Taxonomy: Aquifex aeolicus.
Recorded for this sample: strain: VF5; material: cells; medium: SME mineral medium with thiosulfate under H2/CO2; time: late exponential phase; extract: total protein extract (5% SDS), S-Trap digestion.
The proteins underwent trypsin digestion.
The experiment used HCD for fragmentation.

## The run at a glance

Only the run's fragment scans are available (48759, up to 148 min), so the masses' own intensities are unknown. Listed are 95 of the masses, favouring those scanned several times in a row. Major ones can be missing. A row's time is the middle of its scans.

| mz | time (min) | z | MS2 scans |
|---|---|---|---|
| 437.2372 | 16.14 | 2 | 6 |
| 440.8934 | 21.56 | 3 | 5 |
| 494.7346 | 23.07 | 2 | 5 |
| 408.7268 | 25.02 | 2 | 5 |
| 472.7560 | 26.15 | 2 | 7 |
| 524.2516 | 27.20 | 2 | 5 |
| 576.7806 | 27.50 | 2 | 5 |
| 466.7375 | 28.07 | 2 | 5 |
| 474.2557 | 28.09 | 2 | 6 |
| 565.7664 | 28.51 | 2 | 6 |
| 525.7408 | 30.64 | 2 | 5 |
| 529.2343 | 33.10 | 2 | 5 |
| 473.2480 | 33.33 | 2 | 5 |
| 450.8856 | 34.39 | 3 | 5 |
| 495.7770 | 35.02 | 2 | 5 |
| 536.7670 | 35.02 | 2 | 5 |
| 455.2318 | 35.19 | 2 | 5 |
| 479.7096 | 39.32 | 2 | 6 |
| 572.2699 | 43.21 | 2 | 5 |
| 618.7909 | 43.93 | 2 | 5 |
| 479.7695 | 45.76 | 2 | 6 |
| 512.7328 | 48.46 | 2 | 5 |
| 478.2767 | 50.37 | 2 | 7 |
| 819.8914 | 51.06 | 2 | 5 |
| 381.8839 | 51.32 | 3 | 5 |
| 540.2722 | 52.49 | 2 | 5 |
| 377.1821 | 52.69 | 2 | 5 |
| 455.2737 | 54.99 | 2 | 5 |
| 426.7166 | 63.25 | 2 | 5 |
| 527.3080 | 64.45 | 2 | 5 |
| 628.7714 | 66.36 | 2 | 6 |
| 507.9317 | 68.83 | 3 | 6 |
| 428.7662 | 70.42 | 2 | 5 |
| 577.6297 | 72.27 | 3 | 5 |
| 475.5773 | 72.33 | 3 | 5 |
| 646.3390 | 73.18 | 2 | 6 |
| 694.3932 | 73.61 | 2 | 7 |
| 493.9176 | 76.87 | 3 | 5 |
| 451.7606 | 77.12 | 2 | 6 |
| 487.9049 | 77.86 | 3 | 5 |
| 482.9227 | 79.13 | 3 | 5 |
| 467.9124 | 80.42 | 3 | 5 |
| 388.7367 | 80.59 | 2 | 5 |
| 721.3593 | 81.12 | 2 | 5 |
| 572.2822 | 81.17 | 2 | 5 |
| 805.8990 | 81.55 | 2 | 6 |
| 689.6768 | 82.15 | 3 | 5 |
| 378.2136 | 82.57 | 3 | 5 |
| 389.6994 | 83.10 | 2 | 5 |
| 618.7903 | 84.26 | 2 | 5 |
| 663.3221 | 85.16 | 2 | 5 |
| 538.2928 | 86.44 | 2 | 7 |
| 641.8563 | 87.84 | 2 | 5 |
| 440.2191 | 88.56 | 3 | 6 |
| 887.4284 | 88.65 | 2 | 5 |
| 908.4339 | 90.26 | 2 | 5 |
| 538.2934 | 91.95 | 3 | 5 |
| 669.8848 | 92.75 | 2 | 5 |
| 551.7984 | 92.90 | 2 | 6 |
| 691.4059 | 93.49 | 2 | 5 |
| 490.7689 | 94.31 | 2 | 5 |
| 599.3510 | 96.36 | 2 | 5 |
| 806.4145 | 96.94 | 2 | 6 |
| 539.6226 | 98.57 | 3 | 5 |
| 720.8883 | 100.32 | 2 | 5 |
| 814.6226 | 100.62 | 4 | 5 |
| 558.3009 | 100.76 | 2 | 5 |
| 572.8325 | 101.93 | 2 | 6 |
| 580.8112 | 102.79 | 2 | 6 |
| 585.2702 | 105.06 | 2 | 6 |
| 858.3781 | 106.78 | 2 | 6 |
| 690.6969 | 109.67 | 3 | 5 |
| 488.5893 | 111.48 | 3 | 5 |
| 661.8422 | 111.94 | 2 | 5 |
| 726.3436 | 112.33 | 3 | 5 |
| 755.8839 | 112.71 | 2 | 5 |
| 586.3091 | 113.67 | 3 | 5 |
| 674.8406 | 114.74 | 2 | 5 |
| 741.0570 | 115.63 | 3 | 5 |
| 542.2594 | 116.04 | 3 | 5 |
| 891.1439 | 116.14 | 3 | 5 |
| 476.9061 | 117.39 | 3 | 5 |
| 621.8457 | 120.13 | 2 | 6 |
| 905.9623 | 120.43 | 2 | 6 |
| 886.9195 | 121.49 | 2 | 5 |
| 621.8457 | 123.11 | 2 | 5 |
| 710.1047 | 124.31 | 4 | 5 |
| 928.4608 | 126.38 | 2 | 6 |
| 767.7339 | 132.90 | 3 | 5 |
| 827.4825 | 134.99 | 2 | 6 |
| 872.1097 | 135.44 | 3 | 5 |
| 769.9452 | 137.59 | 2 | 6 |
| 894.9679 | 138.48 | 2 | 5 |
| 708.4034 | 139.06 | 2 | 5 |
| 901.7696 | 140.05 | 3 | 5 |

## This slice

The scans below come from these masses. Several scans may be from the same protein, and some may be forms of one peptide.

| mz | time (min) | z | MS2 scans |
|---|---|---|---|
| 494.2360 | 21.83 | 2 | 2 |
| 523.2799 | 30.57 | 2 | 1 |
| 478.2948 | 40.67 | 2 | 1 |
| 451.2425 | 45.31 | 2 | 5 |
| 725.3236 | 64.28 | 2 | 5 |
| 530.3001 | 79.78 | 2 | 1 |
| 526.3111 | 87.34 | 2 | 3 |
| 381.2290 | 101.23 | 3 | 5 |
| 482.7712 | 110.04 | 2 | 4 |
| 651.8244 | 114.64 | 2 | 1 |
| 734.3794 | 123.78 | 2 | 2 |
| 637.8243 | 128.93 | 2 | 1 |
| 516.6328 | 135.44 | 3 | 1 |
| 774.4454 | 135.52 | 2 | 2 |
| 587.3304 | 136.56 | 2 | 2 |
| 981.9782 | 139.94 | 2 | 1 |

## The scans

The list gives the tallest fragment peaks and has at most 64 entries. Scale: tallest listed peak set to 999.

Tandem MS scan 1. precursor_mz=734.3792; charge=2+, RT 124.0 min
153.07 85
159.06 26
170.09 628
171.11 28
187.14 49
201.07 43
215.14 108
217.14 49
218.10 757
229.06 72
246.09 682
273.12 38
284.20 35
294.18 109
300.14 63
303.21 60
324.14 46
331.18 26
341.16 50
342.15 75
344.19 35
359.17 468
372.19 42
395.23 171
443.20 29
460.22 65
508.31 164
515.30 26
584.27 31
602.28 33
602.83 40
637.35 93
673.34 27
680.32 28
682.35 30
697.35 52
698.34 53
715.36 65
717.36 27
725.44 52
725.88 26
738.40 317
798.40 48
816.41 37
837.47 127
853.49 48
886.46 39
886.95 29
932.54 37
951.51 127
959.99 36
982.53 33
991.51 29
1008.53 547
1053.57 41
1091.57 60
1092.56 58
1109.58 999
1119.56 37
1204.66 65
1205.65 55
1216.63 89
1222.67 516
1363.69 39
Fragment matches:
187.14 → int(LT-CO)
215.14 → int(LT)
218.10 → a_2
229.06 → b_2-NH3
246.09 → b_2
273.12 → int(TGN)
294.18 → y_2
331.18 → a_3
341.16 → b_3-H2O
342.15 → b_3-NH3
359.17 → b_3
372.19 → int(TGNV)
395.23 → y_3
443.20 → b_4-NH3
460.22 → b_4
508.31 → y_4
602.83 → y_11-H2O²⁺
637.35 → y_5
738.40 → y_6
837.47 → y_7
951.51 → y_8
991.51 → y_9-NH3
1008.53 → y_9
1091.57 → y_10-H2O
1092.56 → y_10-NH3
1109.58 → y_10
1204.66 → y_11-H2O
1205.65 → y_11-NH3
1222.67 → y_11
First choice: NMLTGNVTELTFK (0.99)

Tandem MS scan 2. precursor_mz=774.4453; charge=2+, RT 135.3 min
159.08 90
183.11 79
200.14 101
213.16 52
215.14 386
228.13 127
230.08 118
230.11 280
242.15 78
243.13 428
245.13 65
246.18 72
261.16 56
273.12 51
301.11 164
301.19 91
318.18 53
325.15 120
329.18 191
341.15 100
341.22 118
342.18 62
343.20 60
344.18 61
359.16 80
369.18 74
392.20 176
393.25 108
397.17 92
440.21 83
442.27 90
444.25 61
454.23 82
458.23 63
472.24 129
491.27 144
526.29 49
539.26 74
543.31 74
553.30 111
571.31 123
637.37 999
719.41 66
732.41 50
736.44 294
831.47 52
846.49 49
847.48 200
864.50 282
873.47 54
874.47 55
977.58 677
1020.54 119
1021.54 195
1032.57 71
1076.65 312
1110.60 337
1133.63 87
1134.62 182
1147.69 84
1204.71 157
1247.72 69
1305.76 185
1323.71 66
Fragment matches:
159.08 → int(TG)
200.14 → int(QV-CO)
213.16 → int(VI)
215.14 → a_2
228.13 → int(QV)
230.11 → int(TGA)
242.15 → int(IQ)
243.13 → b_2
245.13 → int(PF)
246.18 → y_2
329.18 → int(TGAV)
341.22 → int(VIQ)
344.18 → b_3
359.16 → int(ETGA)
392.20 → int(PFF)
393.25 → y_3
444.25 → a_5
454.23 → b_5-H2O
472.24 → b_5
491.27 → int(VPFF)
543.31 → a_6
553.30 → b_6-H2O
571.31 → b_6
637.37 → y_5
719.41 → y_6-NH3
736.44 → y_6
847.48 → y_7-NH3
864.50 → y_7
977.58 → y_8
1076.65 → y_9
1147.69 → y_10
1204.71 → y_11
1305.76 → y_12
First choice: LETGAVIQVPFFVK (0.99)

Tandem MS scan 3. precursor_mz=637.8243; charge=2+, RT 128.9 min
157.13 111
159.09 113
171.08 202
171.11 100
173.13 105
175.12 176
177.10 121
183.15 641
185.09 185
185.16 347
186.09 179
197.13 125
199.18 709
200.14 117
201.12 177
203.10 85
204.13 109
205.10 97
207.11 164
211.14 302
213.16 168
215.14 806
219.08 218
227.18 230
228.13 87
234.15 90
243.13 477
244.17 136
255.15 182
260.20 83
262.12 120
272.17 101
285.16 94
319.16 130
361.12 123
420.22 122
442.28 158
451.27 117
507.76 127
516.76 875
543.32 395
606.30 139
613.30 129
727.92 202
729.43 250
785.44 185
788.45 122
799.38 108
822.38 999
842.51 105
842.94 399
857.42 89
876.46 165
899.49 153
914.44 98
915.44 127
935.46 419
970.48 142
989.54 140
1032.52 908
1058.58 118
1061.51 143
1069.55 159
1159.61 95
Fragment matches:
159.09 → imm(W)
215.14 → a_2
234.15 → y_2
243.13 → b_2
420.22 → y_3
507.76 → y_8-H2O²⁺
516.76 → y_8²⁺
606.30 → y_4
613.30 → int(PLSEW)
822.38 → y_6
935.46 → y_7
1032.52 → y_8
First choice: LEPLSEWWSK (0.99)

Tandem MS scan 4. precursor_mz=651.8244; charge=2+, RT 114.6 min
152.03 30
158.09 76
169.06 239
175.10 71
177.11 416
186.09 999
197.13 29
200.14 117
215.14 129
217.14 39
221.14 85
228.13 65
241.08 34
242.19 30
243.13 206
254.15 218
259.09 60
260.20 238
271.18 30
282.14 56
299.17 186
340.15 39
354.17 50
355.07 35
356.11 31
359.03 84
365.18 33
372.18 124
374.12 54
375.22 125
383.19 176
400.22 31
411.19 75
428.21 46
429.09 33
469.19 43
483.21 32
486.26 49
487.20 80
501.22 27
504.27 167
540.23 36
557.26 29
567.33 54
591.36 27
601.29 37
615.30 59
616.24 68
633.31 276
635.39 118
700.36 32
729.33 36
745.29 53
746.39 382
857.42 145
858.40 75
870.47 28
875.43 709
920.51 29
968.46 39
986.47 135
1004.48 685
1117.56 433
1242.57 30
Fragment matches:
158.09 → a_2
169.06 → b_2-NH3
186.09 → b_2
200.14 → int(NL-CO)
215.14 → int(LE-CO)
228.13 → int(NL)
241.08 → int(EE-H2O)
242.19 → y_2-H2O
243.13 → int(LE)
259.09 → int(EE)
260.20 → y_2
271.18 → a_3
282.14 → b_3-NH3
299.17 → b_3
354.17 → int(LEE-H2O)
356.11 → int(EED-H2O)
372.18 → int(LEE)
374.12 → int(EED)
375.22 → y_3
400.22 → a_4
411.19 → b_4-NH3
428.21 → b_4
486.26 → y_4-H2O
487.20 → int(LEED)
501.22 → int(EELE)
504.27 → y_4
540.23 → b_5-NH3
557.26 → b_5
615.30 → y_5-H2O
633.31 → y_5
746.39 → y_6
857.42 → y_7-H2O
858.40 → y_7-NH3
875.43 → y_7
986.47 → y_8-H2O
1004.48 → y_8
1117.56 → y_9
First choice: ANLEELEEDLK (0.99)

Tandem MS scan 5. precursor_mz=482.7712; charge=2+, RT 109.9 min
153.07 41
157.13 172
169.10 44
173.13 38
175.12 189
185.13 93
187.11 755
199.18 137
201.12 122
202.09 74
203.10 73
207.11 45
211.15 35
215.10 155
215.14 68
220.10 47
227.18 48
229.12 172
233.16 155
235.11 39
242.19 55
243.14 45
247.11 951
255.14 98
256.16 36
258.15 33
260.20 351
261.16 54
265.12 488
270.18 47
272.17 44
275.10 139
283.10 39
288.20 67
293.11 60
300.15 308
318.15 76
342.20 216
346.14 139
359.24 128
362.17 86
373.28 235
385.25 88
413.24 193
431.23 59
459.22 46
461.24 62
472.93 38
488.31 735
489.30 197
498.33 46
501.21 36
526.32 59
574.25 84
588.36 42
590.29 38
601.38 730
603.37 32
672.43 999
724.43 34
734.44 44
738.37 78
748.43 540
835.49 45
Fragment matches:
242.19 → y_2-H2O
260.20 → y_2
265.12 → a_2
275.10 → b_2-H2O
293.11 → b_2
300.15 → int(ALD)
342.20 → int(LDL)
346.14 → b_3-H2O
373.28 → y_3
413.24 → int(ALDL)
459.22 → b_4-H2O
488.31 → y_4
574.25 → b_5-H2O
601.38 → y_5
672.43 → y_6
835.49 → y_7
First choice: EYALDLLK (0.99)

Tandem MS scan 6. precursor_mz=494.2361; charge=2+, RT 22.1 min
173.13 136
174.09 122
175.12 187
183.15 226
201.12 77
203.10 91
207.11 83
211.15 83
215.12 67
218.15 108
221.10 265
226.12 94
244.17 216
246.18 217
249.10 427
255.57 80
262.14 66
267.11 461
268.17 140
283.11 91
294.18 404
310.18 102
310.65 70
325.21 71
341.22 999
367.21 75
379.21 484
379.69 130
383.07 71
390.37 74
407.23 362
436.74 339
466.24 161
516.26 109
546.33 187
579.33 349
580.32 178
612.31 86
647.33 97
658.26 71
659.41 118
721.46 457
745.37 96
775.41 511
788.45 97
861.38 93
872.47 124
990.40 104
Fragment matches: no ion series assigned
First choice: no peptide assigned

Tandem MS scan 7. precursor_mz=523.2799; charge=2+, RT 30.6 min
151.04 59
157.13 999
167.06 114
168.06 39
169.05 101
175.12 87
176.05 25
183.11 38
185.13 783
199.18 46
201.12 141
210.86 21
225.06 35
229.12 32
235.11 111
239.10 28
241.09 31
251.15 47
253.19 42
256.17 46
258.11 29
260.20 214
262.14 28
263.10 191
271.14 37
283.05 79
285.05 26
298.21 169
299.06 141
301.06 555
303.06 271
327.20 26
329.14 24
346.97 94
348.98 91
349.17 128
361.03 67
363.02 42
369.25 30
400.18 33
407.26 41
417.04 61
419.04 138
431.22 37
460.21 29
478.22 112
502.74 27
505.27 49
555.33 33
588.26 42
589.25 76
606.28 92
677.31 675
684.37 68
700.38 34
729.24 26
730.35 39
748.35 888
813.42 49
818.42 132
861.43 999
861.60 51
Fragment matches:
157.13 → a_2
185.13 → b_2
256.17 → int(LAA)
258.11 → int(QE)
262.14 → y_2
271.14 → int(AAQ)
298.21 → b_3
329.14 → int(AQE)
349.17 → y_3
369.25 → b_4
400.18 → int(AAQE)
431.22 → y_8²⁺
478.22 → y_4
588.26 → y_5-H2O
589.25 → y_5-NH3
606.28 → y_5
677.31 → y_6
730.35 → y_7-H2O
748.35 → y_7
861.43 → y_8
First choice: AILAAQESDK (0.99)

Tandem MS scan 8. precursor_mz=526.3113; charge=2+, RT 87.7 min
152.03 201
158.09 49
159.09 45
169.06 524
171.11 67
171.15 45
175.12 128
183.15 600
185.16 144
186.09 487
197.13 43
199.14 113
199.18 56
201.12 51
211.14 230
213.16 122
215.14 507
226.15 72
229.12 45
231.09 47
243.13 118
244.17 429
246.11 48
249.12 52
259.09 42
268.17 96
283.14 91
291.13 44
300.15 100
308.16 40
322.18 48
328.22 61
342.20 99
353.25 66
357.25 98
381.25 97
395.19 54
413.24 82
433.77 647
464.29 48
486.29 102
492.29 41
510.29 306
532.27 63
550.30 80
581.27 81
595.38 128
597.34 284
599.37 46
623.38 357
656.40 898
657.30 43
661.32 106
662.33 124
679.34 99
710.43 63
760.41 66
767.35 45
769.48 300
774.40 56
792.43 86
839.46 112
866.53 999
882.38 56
Fragment matches:
158.09 → a_2
169.06 → b_2-NH3
171.11 → int(IG)
183.15 → int(PI-CO)
186.09 → b_2
211.14 → int(PI)
215.14 → int(IE-CO)
226.15 → y_2-H2O
243.13 → int(IE)
244.17 → y_2
268.17 → int(PIG)
283.14 → b_3
300.15 → int(GIE)
357.25 → y_3
381.25 → int(PIGI)
413.24 → int(IGIE)
433.77 → y_8²⁺
486.29 → y_4
510.29 → int(PIGIE)
599.37 → y_5
623.38 → int(PIGIEL)
656.40 → y_6
769.48 → y_7
866.53 → y_8
First choice: GQPIGIELPK (0.99)

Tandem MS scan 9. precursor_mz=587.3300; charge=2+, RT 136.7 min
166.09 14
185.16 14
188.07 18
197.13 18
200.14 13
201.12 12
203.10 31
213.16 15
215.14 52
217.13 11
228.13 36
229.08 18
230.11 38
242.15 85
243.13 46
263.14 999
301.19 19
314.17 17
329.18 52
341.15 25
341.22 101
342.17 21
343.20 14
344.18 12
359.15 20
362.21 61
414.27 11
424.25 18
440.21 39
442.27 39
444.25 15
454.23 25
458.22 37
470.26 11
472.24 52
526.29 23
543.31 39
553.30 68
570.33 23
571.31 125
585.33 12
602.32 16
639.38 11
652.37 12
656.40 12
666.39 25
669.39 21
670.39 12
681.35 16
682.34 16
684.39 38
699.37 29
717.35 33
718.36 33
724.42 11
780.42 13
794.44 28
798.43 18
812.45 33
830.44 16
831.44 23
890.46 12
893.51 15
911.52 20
Against scan 2, the neutral mass is about 374.23 Da lighter. Recurring here: that scan's b_2, b_3, b_5 and b_6. Shifted by that mass: scan 2's y_5 to 263.14 (y_2 here), y_6 to 362.21 (y_3 here).
Fragment matches:
166.09 → y_1
185.16 → int(VI-CO)
197.13 → int(VP)
200.14 → int(QV-CO)
213.16 → int(VI)
215.14 → a_2
228.13 → int(QV)
230.11 → int(TGA)
242.15 → int(IQ)
243.13 → b_2
263.14 → y_2
329.18 → int(TGAV)
341.22 → int(VIQ)
344.18 → b_3
359.15 → int(ETGA)
362.21 → y_3
444.25 → a_5
454.23 → b_5-H2O
472.24 → b_5
543.31 → a_6
553.30 → b_6-H2O
571.31 → b_6
656.40 → a_7
666.39 → b_7-H2O
684.39 → b_7
794.44 → b_8-H2O
812.45 → b_8
893.51 → b_9-H2O
911.52 → b_9
First choice: LETGAVIQVPF (0.99)

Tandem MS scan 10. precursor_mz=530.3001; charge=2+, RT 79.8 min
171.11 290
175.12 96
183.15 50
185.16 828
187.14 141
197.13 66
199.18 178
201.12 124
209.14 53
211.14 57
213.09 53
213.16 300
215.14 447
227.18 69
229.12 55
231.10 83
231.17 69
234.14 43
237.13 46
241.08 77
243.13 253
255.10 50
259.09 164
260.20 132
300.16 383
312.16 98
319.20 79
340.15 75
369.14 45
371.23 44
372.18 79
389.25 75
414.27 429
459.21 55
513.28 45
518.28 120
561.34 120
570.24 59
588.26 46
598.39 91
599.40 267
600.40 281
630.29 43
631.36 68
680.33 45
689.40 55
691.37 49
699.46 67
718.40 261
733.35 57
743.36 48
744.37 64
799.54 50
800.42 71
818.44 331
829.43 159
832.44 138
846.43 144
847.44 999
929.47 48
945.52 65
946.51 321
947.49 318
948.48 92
Fragment matches:
185.16 → a_2
213.16 → b_2
260.20 → y_2
371.23 → y_3-H2O
372.18 → int(LEE)
459.21 → int(ESLE)
518.28 → y_4
631.36 → y_5
718.40 → y_6
829.43 → y_7-H2O
847.44 → y_7
929.47 → y_8-NH3
946.51 → y_8
First choice: IVESLEELK (0.99)

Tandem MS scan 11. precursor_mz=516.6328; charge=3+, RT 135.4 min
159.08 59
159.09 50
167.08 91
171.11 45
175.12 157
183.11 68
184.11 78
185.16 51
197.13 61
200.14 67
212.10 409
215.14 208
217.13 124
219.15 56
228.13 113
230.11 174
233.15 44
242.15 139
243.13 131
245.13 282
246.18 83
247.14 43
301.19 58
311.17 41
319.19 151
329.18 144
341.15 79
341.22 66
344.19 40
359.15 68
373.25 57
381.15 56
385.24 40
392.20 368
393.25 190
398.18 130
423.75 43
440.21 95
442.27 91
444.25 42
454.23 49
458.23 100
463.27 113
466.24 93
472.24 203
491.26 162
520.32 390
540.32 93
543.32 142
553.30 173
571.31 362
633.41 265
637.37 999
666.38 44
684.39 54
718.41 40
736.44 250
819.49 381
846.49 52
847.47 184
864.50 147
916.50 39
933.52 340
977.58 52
The same neutral mass as scan 2, in a different charge state and at about the same time. Recurring here: scan 2's b_5, b_6, y_2, y_3, y_5, y_6, y_7 and y_8.
Fragment matches:
197.13 → y_3²⁺
212.10 → int(TGA-H2O)
215.14 → a_2
228.13 → int(GAV)
230.11 → int(TGA)
243.13 → b_2
246.18 → y_2
319.19 → y_5²⁺
329.18 → int(TGAV)
341.22 → int(VIQ)
359.15 → int(ETGA)
392.20 → int(PFF)
393.25 → y_3
444.25 → a_5
454.23 → b_5-H2O
472.24 → b_5
491.26 → int(VPFF)
540.32 → y_4
543.32 → a_6
553.30 → b_6-H2O
571.31 → b_6
637.37 → y_5
666.38 → b_7-H2O
684.39 → b_7
736.44 → y_6
847.47 → y_7-NH3
864.50 → y_7
977.58 → y_8
First choice: LETGAVIQVPFFVK (0.99)

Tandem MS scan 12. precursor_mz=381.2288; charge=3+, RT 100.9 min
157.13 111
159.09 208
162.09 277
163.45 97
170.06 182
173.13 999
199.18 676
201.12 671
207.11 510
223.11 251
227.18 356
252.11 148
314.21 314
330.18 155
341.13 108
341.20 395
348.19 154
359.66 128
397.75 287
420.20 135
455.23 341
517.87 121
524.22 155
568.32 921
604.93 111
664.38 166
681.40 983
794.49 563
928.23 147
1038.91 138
Fragment matches:
173.13 → int(SL-CO)
199.18 → int(LL-CO)
201.12 → int(SL)
207.11 → a_2
227.18 → int(LL)
252.11 → int(NH)
314.21 → int(SLL)
330.18 → b_3-H2O
341.20 → y_3
348.19 → b_3
397.75 → y_7²⁺
455.23 → y_4
568.32 → y_5
681.40 → y_6
794.49 → y_7
First choice: FSLLLLNHGK (0.99)

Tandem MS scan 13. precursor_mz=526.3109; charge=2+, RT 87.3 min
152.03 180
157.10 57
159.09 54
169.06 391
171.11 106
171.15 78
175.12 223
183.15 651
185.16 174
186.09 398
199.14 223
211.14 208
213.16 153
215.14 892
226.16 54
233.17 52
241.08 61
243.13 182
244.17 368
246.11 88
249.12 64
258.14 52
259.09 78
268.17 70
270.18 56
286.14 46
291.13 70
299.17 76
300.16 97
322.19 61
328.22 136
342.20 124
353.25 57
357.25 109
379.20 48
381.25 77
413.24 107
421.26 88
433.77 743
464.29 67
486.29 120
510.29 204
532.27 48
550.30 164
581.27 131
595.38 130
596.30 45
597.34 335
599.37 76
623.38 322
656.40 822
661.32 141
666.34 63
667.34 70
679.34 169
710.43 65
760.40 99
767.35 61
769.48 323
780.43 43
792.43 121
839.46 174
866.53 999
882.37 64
The same precursor as scan 8 and at about the same time. Shared peaks include that scan's y_2, y_3, y_4, y_5, y_6, y_7, y_8 and y_8²⁺.
Fragment matches:
169.06 → b_2-NH3
186.09 → b_2
226.16 → y_2-H2O
244.17 → y_2
268.17 → int(PIG)
300.16 → int(GIE)
357.25 → y_3
379.20 → b_4-NH3
381.25 → int(PIGI)
413.24 → int(IGIE)
433.77 → y_8²⁺
486.29 → y_4
510.29 → int(PIGIE)
599.37 → y_5
623.38 → int(PIGIEL)
656.40 → y_6
769.48 → y_7
866.53 → y_8
First choice: GQPIGIELPK (0.99)
Probably co-isolated: EELEEVFR [z=2] - y_1 175.12, b_2 259.09, y_2 322.19, y_3 421.26, y_4 550.30, y_5 679.34, y_6 792.43

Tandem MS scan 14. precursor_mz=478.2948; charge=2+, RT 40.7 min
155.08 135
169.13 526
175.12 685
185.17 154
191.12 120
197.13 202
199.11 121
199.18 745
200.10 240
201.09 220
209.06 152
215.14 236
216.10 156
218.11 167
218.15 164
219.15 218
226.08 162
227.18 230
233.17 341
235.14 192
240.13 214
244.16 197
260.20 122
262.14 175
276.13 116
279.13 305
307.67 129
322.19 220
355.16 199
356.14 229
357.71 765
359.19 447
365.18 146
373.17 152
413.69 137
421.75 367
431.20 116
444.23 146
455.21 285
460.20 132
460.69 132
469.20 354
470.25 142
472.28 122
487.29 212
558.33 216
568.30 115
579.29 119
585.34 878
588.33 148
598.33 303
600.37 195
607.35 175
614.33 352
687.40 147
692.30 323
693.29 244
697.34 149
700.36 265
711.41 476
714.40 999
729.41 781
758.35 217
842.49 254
Fragment matches:
199.18 → a_2
227.18 → b_2
235.14 → y_4-H2O²⁺
262.14 → y_2
359.19 → y_3
421.75 → y_7²⁺
487.29 → y_4
600.37 → y_5
711.41 → y_6-H2O
729.41 → y_6
842.49 → y_7
First choice: LLEIKPDK (0.99)

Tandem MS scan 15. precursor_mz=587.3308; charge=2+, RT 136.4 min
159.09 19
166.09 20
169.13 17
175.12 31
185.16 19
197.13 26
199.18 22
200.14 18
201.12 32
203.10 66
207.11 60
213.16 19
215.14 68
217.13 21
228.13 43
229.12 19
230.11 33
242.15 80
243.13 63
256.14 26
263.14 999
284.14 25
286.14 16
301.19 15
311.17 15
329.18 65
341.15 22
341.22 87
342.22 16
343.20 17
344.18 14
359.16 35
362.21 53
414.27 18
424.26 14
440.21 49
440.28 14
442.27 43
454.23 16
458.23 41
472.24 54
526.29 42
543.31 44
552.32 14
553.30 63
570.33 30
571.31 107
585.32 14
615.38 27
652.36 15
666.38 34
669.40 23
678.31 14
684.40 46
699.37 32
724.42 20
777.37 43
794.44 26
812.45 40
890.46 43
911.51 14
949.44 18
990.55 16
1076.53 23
The same precursor as scan 9 and at about the same time. Recurring here: that scan's b_5, b_6, b_7, b_8, b_9, y_1, y_2 and y_3.
Fragment matches:
166.09 → y_1
169.13 → int(VP-CO)
185.16 → int(VI-CO)
197.13 → int(VP)
200.14 → int(QV-CO)
213.16 → int(VI)
215.14 → a_2
228.13 → int(QV)
230.11 → int(TGA)
242.15 → int(IQ)
243.13 → b_2
263.14 → y_2
329.18 → int(TGAV)
341.22 → int(VIQ)
344.18 → b_3
359.16 → int(ETGA)
362.21 → y_3
454.23 → b_5-H2O
472.24 → b_5
543.31 → a_6
553.30 → b_6-H2O
571.31 → b_6
666.38 → b_7-H2O
684.40 → b_7
794.44 → b_8-H2O
812.45 → b_8
911.51 → b_9
First choice: LETGAVIQVPF (0.99)

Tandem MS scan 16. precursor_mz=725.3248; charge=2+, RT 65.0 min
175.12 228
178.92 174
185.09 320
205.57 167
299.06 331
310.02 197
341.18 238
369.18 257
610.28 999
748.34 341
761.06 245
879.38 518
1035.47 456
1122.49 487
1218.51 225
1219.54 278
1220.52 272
Fragment matches:
185.09 → int(PS)
341.18 → int(PSGV)
610.28 → y_11²⁺
748.34 → y_6
879.38 → y_7
1035.47 → y_9
1122.49 → y_10
1219.54 → y_11
First choice: ETPSGVMEVEDEK (0.90)

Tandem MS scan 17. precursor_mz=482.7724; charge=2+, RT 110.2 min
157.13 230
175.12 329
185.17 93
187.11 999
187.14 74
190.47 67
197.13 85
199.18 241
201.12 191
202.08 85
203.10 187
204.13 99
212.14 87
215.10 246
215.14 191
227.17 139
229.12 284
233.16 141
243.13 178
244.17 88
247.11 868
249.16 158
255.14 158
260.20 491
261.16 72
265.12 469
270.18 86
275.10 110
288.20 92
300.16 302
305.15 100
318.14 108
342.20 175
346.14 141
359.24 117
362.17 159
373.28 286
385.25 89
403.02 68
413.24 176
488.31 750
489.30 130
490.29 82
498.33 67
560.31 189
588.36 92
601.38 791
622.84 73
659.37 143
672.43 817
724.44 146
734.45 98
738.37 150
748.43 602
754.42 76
The same precursor as scan 5 and at about the same time. Recurring here: that scan's y_2, y_3, y_4 and y_6.
Fragment matches:
260.20 → y_2
265.12 → a_2
275.10 → b_2-H2O
300.16 → int(ALD)
342.20 → int(LDL)
346.14 → b_3-H2O
373.28 → y_3
413.24 → int(ALDL)
488.31 → y_4
672.43 → y_6
First choice: EYALDLLK (0.99)

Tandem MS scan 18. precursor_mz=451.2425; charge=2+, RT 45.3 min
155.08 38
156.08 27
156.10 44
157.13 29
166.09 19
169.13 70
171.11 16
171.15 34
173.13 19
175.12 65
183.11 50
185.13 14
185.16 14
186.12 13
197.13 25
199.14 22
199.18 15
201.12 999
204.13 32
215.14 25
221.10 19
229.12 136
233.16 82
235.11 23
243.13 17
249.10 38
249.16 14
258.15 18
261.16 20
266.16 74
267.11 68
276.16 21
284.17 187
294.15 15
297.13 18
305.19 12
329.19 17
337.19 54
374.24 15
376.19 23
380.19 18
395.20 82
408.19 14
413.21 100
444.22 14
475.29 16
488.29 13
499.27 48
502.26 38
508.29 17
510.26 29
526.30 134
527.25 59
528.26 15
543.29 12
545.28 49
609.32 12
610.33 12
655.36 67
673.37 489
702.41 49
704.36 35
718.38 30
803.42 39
Fragment matches:
201.12 → a_2
215.14 → int(IE-CO)
229.12 → b_2
233.16 → int(IF-CO)
243.13 → int(IE)
249.10 → int(EH-H2O)
261.16 → int(IF)
266.16 → y_2-H2O
267.11 → int(EH)
284.17 → y_2
337.19 → y_5²⁺
374.24 → int(IFI)
376.19 → b_3
380.19 → int(IEH)
395.20 → y_3-H2O
413.21 → y_3
508.29 → y_4-H2O
526.30 → y_4
655.36 → y_5-H2O
673.37 → y_5
First choice: DIFIEHK (0.99)

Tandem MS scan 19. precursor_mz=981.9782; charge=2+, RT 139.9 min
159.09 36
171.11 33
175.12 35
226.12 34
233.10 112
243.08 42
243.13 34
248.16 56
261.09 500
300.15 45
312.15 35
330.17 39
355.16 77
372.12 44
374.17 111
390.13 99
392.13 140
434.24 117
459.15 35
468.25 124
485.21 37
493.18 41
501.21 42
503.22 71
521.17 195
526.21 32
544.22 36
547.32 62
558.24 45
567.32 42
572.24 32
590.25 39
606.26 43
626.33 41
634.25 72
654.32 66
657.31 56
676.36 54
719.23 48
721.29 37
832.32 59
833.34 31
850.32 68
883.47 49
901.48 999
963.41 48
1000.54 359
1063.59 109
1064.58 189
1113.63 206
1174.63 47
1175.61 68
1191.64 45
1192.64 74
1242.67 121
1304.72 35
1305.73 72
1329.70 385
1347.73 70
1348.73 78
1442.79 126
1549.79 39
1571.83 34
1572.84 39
Fragment matches:
159.09 → imm(W)
226.12 → int(PQ)
233.10 → a_2
243.08 → b_2-H2O
243.13 → int(EL)
248.16 → y_2
261.09 → b_2
312.15 → int(ELS-H2O)
330.17 → int(ELS)
355.16 → int(PQE)
372.12 → int(EME-H2O)
374.17 → int(MEL)
390.13 → int(EME)
392.13 → b_3
434.24 → y_3
468.25 → int(PQEL)
493.18 → a_4
521.17 → b_4
547.32 → y_4
606.26 → a_5
634.25 → b_5
654.32 → int(PQELW)
676.36 → y_5
721.29 → b_6
832.32 → b_7-H2O
850.32 → b_7
883.47 → y_7-H2O
901.48 → y_7
963.41 → b_8
1000.54 → y_8
1113.63 → y_9
1242.67 → y_10
1329.70 → y_11
1442.79 → y_12
1571.83 → y_13
1572.84 → y_13 isotope
First choice: MEMELSEIVPQELWTK (0.99)
Probably co-isolated: VAEEDLIQPTFVIDFPK [z=2] - b_2 171.11, b_3 300.15, b_5 544.22, b_6 657.31, y_9 1063.59, y_10 1191.64, y_11 1304.72

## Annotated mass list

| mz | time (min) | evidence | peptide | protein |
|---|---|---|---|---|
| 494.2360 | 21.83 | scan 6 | no label | - |
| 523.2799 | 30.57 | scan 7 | AILAAQESDK | mutY3 |
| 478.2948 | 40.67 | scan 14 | LLEIKPDK | ddl |
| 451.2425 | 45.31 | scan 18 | DIFIEHK | efp |
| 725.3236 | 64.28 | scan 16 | ETPSGVMEVEDEK | aq_1959 |
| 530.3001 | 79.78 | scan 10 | IVESLEELK | ddl |
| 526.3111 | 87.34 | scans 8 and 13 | GQPIGIELPK | efp |
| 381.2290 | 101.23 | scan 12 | FSLLLLNHGK | mutY3 |
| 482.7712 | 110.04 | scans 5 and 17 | EYALDLLK | ddl |
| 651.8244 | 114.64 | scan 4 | ANLEELEEDLK | mutY3 |
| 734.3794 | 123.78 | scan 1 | NMLTGNVTELTFK | efp |
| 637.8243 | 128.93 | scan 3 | LEPLSEWWSK | aq_1959 |
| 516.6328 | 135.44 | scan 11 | LETGAVIQVPFFVK | efp |
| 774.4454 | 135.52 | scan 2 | LETGAVIQVPFFVK | efp |
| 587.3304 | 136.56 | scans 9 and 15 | LETGAVIQVPF | efp |
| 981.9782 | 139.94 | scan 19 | MEMELSEIVPQELWTK | mutY3 |

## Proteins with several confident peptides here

- Scans 1, 2, 8, 9, 11, 13, 15 and 18: 5 peptides of Elongation factor P (efp, O67376). These scans cover residues 13-19, 46-58, 121-130 and 157-170 of its 192 residues.
- Scans 3 and 16: 2 peptides of Uncharacterized protein aq_1959 (aq_1959, O67771). These scans cover residues 28-37 and 118-130 of its 160 residues.
- Scans 4, 7, 12 and 19: 4 peptides of Endonuclease III (mutY3, O66786). These scans cover residues 54-63, 85-95 and 177-202 of its 232 residues.
- Scans 5, 10, 14 and 17: 3 peptides of D-alanine--D-alanine ligase (ddl, O66806). These scans cover residues 48-55 and 146-162 of its 291 residues.